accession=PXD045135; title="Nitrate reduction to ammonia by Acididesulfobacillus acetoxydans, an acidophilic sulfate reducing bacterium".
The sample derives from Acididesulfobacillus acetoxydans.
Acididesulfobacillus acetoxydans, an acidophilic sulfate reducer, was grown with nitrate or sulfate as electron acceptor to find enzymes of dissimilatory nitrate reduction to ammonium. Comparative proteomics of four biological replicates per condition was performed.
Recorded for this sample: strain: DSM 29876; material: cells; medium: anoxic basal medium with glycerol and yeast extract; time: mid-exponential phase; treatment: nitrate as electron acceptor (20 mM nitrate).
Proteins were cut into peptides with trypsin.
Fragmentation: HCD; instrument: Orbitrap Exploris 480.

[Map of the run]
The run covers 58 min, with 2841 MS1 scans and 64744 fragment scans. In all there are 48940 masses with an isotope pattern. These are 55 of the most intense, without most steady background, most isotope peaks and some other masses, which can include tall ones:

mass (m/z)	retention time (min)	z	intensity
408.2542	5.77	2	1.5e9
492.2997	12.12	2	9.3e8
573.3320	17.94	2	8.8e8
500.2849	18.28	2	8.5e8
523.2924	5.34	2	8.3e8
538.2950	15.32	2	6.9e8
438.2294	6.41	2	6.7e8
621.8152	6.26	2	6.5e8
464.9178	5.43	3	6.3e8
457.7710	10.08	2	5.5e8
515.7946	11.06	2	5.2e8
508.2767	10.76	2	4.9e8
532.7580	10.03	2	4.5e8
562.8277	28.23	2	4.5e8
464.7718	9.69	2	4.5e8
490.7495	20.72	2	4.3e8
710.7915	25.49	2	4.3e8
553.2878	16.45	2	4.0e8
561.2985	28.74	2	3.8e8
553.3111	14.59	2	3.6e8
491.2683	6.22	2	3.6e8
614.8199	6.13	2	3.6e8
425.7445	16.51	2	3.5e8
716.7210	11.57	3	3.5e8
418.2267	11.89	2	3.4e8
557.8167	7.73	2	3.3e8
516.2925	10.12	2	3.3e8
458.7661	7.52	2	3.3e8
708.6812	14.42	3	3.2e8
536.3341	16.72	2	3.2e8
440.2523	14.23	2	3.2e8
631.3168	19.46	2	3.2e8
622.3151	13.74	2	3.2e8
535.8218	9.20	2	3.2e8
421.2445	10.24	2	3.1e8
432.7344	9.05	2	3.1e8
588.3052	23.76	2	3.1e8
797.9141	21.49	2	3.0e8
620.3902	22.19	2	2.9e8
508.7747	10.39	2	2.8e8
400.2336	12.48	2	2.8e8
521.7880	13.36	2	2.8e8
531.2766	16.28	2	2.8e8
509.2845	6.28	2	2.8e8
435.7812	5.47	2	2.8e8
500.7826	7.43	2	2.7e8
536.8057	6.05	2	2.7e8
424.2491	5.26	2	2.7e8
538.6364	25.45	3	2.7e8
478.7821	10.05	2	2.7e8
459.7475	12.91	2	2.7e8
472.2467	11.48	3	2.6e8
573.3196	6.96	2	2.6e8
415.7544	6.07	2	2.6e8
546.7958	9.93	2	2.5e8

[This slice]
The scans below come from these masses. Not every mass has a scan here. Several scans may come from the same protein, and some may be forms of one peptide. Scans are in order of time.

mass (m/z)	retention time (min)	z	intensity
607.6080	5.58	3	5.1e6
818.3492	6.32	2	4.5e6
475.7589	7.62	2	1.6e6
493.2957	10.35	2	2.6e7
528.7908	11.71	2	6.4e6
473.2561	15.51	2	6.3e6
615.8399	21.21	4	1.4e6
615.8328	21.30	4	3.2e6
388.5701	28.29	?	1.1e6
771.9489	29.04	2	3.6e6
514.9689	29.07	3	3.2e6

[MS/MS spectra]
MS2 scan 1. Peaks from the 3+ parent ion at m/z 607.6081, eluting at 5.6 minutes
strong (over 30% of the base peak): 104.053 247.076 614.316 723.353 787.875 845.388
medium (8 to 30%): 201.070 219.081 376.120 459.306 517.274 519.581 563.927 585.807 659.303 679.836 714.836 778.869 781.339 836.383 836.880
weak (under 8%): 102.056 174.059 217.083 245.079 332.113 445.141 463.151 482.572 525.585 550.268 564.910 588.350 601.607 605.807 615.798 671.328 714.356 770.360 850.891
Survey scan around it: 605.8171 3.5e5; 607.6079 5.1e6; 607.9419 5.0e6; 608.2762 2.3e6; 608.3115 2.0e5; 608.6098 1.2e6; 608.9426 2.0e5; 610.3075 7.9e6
Candidates, best first: {"MDESMGHSSRDEVRGK": "secure"}
Fragment matches: y(4) at 459.306; y(5) at 588.350; y(9)++ at 517.274; y(10)++ at 585.807; y(11)++ at 614.316; y(12)++ at 679.836; y(13)++ at 723.353; y(13)+++ at 482.572; y(14)++ at 787.875; y(14)+++ at 525.585; y(15)++ at 845.388; y(15)+++ at 563.927; b(2) at 247.076; b(3) at 376.120; b(4) at 463.151; y(11)-NH3++ at 605.807; y(12)-NH3++ at 671.328; y(13)-NH3++ at 714.836; y(14)-H2O++ at 778.869; y(15)-H2O++ at 836.383; y(15)-NH3++ at 836.880; b(4)-H2O at 445.141; a(2) at 219.081; precursor-H2O+++ at 601.607; internal ES at 217.083; internal DE at 245.079; internal DES at 332.113; imm E at 102.056; imm M at 104.053

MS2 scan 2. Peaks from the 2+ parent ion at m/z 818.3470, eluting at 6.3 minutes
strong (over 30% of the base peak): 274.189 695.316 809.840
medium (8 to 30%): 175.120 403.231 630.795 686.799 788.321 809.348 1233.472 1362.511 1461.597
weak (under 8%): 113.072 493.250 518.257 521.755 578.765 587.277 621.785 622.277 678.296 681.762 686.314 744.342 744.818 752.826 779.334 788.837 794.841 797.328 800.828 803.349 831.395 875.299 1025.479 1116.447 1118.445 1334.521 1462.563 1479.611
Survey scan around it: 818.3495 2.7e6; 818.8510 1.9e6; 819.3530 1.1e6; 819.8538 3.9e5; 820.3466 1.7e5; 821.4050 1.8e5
Against scan 1, this peptide measures about 185.12 Da lighter. Moved by the same mass, divided by the ion's charge: scan 1's y(4) to 274.189 (y(2) here), y(5) to 403.231 (y(3) here), y(10)++ to 493.250 (y(8)++ here), y(11)++ to 521.755 (y(9)++ here), y(12)++ to 587.277 (y(10)++ here).
Candidates, best first: {"MDESMGHSSRDEVR": "secure"}
Fragment matches: y(1) at 175.120; y(2) at 274.189; y(3) at 403.231; y(4) at 518.257; y(8)++ at 493.250; y(9)++ at 521.755; y(10)++ at 587.277; y(11)++ at 630.795; y(12)++ at 695.316; y(13)++ at 752.826; b(8) at 875.299; b(10) at 1118.445; b(11) at 1233.472; b(12) at 1362.511; b(12)++ at 681.762; b(13) at 1461.597; y(7)-NH3 at 831.395; y(9)-NH3 at 1025.479; y(10)-NH3++ at 578.765; y(11)-H2O++ at 621.785; y(11)-NH3++ at 622.277; y(12)-H2O++ at 686.314; y(12)-NH3++ at 686.799; a(12) at 1334.521; precursor-H2O++ at 809.348; precursor-NH3++ at 809.840

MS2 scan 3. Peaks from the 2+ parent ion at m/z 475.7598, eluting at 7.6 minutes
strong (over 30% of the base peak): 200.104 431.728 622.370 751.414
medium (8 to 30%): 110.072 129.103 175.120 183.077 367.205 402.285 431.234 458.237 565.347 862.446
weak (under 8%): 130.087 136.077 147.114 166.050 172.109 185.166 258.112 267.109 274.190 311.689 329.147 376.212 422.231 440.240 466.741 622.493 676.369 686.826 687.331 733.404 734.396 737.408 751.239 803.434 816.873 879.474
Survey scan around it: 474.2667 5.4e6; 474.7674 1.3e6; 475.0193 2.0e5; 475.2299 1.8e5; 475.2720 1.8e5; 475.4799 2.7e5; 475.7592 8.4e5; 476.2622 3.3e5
Candidates, best first: {"AQEGYKVR": "secure"}
Fragment matches: y(1) at 175.120; y(2) at 274.190; y(3) at 402.285; y(4) at 565.347; y(5) at 622.370; y(5)++ at 311.689; y(6) at 751.414; y(6)++ at 376.212; y(7) at 879.474; y(7)++ at 440.240; b(2) at 200.104; b(3) at 329.147; y(6)-H2O at 733.404; y(6)-H2O++ at 367.205; y(7)-NH3 at 862.446; y(7)-H2O++ at 431.234; y(7)-NH3++ at 431.728; b(2)-NH3 at 183.077; a(2) at 172.109; internal QE at 258.112; imm Y at 136.077

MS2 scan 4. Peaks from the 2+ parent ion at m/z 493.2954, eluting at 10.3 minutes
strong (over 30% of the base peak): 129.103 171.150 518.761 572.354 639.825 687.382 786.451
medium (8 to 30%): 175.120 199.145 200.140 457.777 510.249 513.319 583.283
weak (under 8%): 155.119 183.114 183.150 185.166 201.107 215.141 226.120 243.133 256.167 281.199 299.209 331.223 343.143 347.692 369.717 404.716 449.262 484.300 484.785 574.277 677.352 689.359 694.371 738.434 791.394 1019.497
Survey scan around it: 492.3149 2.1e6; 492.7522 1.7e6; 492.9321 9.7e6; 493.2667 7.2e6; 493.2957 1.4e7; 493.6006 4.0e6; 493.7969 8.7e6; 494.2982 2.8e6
Candidates, best first: {"AKVDGNLLR": "secure"}
Fragment matches: y(1) at 175.120; y(5) at 572.354; y(6) at 687.382; y(7) at 786.451; y(8)++ at 457.777; b(2) at 200.140; b(3) at 299.209; y(8)-NH3++ at 449.262; b(2)-NH3 at 183.114; b(3)-H2O at 281.199; precursor-NH3++ at 484.785

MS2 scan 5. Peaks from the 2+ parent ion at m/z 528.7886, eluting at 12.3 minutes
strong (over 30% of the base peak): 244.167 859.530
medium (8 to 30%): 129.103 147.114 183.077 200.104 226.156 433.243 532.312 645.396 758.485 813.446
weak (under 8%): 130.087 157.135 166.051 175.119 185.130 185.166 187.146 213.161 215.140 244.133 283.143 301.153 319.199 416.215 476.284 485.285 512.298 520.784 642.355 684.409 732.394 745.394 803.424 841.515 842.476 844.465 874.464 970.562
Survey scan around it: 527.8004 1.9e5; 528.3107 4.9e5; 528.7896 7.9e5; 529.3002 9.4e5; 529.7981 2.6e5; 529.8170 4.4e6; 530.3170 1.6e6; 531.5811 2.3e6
Candidates, best first: {"SGVESHLSLK": "probable"}
Fragment matches: y(1) at 147.114; y(6) at 684.409; y(7) at 813.446; b(3) at 244.133; y(1)-H2O at 129.103; y(1)-NH3 at 130.087

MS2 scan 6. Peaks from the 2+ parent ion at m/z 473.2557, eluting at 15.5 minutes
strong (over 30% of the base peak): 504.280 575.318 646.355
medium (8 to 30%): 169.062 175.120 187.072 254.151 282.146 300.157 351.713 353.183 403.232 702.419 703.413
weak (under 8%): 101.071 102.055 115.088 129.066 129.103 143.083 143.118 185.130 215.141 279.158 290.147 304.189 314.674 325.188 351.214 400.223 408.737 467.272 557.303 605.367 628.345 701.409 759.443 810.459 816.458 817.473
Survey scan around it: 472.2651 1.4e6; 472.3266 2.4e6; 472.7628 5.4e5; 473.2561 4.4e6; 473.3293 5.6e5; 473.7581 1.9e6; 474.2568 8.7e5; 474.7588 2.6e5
Candidates, best first: {"EGIAATLDR": "secure"}
Fragment matches: y(1) at 175.120; y(2) at 290.147; y(3) at 403.232; y(4) at 504.280; y(5) at 575.318; y(6) at 646.355; y(7) at 759.443; y(8) at 816.458; y(8)++ at 408.737; b(2) at 187.072; b(3) at 300.157; y(5)-H2O at 557.303; y(5)-H2O++ at 279.158; y(6)-H2O at 628.345; y(6)-H2O++ at 314.674; y(8)-NH3++ at 400.223; b(2)-H2O at 169.062; b(3)-H2O at 282.146; b(4)-H2O at 353.183; a(1) at 102.055; internal AA-CO at 115.088; internal AA at 143.083; internal IA at 185.130; internal TL at 215.141

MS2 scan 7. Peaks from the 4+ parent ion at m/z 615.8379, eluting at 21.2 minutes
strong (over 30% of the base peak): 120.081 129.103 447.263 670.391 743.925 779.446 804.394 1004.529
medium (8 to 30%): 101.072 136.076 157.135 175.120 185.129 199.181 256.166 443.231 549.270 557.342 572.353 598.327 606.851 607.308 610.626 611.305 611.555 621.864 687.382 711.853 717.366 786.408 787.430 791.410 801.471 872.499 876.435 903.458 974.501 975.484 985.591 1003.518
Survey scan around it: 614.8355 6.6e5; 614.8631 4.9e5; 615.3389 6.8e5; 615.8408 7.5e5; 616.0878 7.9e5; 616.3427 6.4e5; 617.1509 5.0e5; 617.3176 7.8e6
Compared with scan 4, this peptide measures about 1474.75 Da heavier. Shared peaks include scan 4's y(1), y(5) and y(6).
Candidates, best first: {"GAYKEPASVAFPEKAKVDGNLLR": "secure"}
Fragment matches: y(1) at 175.120; y(5) at 572.353; y(6) at 687.382; y(9) at 985.591; y(10)++ at 557.342; y(11)++ at 621.864; y(12)++ at 670.391; y(12)+++ at 447.263; y(13)++ at 743.925; y(14)++ at 779.446; y(16)++ at 872.499; b(5) at 549.270; b(7) at 717.366; b(8) at 804.394; b(9) at 903.458; b(10) at 974.501; b(9)-H2O++ at 443.231; a(2) at 101.072; imm F at 120.081; imm Y at 136.076

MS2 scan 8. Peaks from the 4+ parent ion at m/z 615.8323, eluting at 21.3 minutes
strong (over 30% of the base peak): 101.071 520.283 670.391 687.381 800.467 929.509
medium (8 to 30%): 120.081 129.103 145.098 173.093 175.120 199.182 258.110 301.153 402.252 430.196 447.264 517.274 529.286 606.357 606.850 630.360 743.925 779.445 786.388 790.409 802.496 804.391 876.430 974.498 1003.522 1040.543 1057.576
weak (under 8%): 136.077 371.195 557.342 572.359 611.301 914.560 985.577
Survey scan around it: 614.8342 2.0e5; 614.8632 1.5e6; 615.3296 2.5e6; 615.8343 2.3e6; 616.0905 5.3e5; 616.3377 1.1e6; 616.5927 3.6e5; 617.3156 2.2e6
The same precursor as scan 7 and at about the same time. The peaks in common include that scan's y(5), y(6), y(9), y(10)++, y(12)++, y(12)+++, y(13)++ and y(14)++.
Candidates, best first: {"GAYKEPASVAFPEKAKVDGNLLR": "probable"}
Fragment matches: y(1) at 175.120; y(5) at 572.359; y(6) at 687.381; y(9) at 985.577; y(10)++ at 557.342; y(12)++ at 670.391; y(12)+++ at 447.264; y(13)++ at 743.925; y(14)++ at 779.445; b(8) at 804.391; b(10) at 974.498; b(8)-H2O at 786.388; a(2) at 101.071; imm F at 120.081; imm Y at 136.077
Another precursor seems to contribute: TAQELGLDNIR (2+), giving b(2) at 173.093; b(3) at 301.153; b(4) at 430.196; y(4) at 517.274; y(5) at 630.360; y(7) at 800.467; y(8) at 929.509

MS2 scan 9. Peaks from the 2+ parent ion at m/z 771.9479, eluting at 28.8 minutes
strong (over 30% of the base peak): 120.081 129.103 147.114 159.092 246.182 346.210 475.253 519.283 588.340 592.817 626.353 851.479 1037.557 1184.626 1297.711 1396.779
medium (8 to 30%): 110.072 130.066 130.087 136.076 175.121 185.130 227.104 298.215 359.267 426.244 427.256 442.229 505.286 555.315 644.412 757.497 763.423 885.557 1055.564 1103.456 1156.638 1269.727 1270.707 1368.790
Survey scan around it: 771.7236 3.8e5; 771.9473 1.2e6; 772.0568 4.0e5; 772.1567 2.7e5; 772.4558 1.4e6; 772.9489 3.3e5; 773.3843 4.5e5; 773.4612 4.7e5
Candidates, best first: {"LAERPANVWFIVK": "secure"}
Fragment matches: y(1) at 147.114; y(2) at 246.182; y(3) at 359.267; b(2) at 185.130; b(8) at 851.479; b(8)++ at 426.244; b(9) at 1037.557; b(9)++ at 519.283; b(10) at 1184.626; b(10)++ at 592.817; b(11) at 1297.711; b(12) at 1396.779; y(1)-H2O at 129.103; y(1)-NH3 at 130.087; a(10) at 1156.638; a(12) at 1368.790; imm F at 120.081; imm W at 159.092

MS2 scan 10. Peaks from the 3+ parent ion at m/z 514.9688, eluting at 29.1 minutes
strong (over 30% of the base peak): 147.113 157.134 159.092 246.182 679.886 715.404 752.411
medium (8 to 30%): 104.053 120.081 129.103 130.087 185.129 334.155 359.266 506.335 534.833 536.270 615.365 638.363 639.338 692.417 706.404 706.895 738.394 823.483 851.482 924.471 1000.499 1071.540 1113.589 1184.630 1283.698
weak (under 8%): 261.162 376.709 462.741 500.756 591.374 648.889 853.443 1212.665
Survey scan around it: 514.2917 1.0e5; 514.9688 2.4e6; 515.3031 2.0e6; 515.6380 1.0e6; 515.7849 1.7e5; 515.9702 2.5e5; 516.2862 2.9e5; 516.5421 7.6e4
The same neutral mass as scan 9, at another charge and at about the same time. Shared peaks include scan 9's b(2), b(8), b(10), y(1), y(2) and y(3).
Candidates, best first: {"LAERPANVWFIVK": "secure"}
Fragment matches: y(1) at 147.113; y(2) at 246.182; y(3) at 359.266; y(4) at 506.335; y(5) at 692.417; y(10)++ at 615.365; y(11)++ at 679.886; y(12)++ at 715.404; b(2) at 185.129; b(6) at 638.363; b(7) at 752.411; b(7)++ at 376.709; b(8) at 851.482; b(10) at 1184.630; y(1)-H2O at 129.103; y(1)-NH3 at 130.087; y(12)-H2O++ at 706.404; y(12)-NH3++ at 706.895; a(2) at 157.134; a(8) at 823.483; internal FI at 261.162; internal WF at 334.155; imm F at 120.081; imm W at 159.092

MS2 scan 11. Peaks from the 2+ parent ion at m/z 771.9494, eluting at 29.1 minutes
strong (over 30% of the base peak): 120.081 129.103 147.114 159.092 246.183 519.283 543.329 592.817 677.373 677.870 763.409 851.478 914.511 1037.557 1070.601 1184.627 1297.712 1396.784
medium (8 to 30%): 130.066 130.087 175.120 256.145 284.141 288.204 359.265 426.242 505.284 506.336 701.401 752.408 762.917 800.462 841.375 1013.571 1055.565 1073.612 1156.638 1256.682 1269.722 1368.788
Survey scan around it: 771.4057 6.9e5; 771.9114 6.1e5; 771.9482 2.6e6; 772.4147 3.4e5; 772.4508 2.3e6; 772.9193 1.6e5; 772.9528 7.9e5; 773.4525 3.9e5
The same neutral mass as scan 10, in a different charge state and at about the same time. The peaks in common include that scan's b(7), b(8), b(10), y(1), y(2), y(3) and y(4).
Candidates, best first: {"LAERPANVWFIVK": "secure"}
Fragment matches: y(1) at 147.114; y(2) at 246.183; y(3) at 359.265; y(4) at 506.336; y(9) at 1073.612; b(7) at 752.408; b(8) at 851.478; b(8)++ at 426.242; b(9) at 1037.557; b(9)++ at 519.283; b(10) at 1184.627; b(10)++ at 592.817; b(11) at 1297.712; b(12) at 1396.784; y(1)-H2O at 129.103; y(1)-NH3 at 130.087; a(10) at 1156.638; a(11) at 1269.722; a(12) at 1368.788; imm F at 120.081; imm W at 159.092
Another precursor seems to contribute: TSPWGVNVNAVEIR (2+), giving y(1) at 175.120; y(2) at 288.204; y(6) at 701.401; y(7) at 800.462; y(8) at 914.511; y(10) at 1070.601; y(11) at 1256.682

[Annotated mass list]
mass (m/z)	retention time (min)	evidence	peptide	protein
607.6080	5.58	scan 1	MDESMGHSSRDEVRGK	DUF4264 domain-containing protein (A0A8S0VWV7)
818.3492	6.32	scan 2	MDESMGHSSRDEVR	DUF4264 domain-containing protein (A0A8S0VWV7)
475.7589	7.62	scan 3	AQEGYKVR	proline dehydrogenase (A0A8S0W7X8)
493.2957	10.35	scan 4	AKVDGNLLR	proline dehydrogenase (A0A8S0W7X8)
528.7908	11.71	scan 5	SGVESHLSLK	proline dehydrogenase (A0A8S0W7X8)
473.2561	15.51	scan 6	EGIAATLDR	proline dehydrogenase (A0A8S0W7X8)
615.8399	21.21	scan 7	GAYKEPASVAFPEKAKVDGNLLR	proline dehydrogenase (A0A8S0W7X8)
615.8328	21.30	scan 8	GAYKEPASVAFPEKAKVDGNLLR	proline dehydrogenase (A0A8S0W7X8)
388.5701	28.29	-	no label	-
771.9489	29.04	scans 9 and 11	LAERPANVWFIVK	proline dehydrogenase (A0A8S0W7X8)
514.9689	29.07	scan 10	LAERPANVWFIVK	proline dehydrogenase (A0A8S0W7X8)

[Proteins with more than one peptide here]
- Scans 1 and 2: 2 peptides of DUF4264 domain-containing protein (DEACI_1937, A0A8S0VWV7). These scans cover residues 1-16 of its 66 residues.
- Scans 3, 4, 5, 6, 7, 8, 9, 10 and 11: 6 peptides of proline dehydrogenase (DEACI_1913, A0A8S0W7X8). These scans cover residues 52-60, 88-97, 182-204, 260-267 and 284-296 of its 301 residues.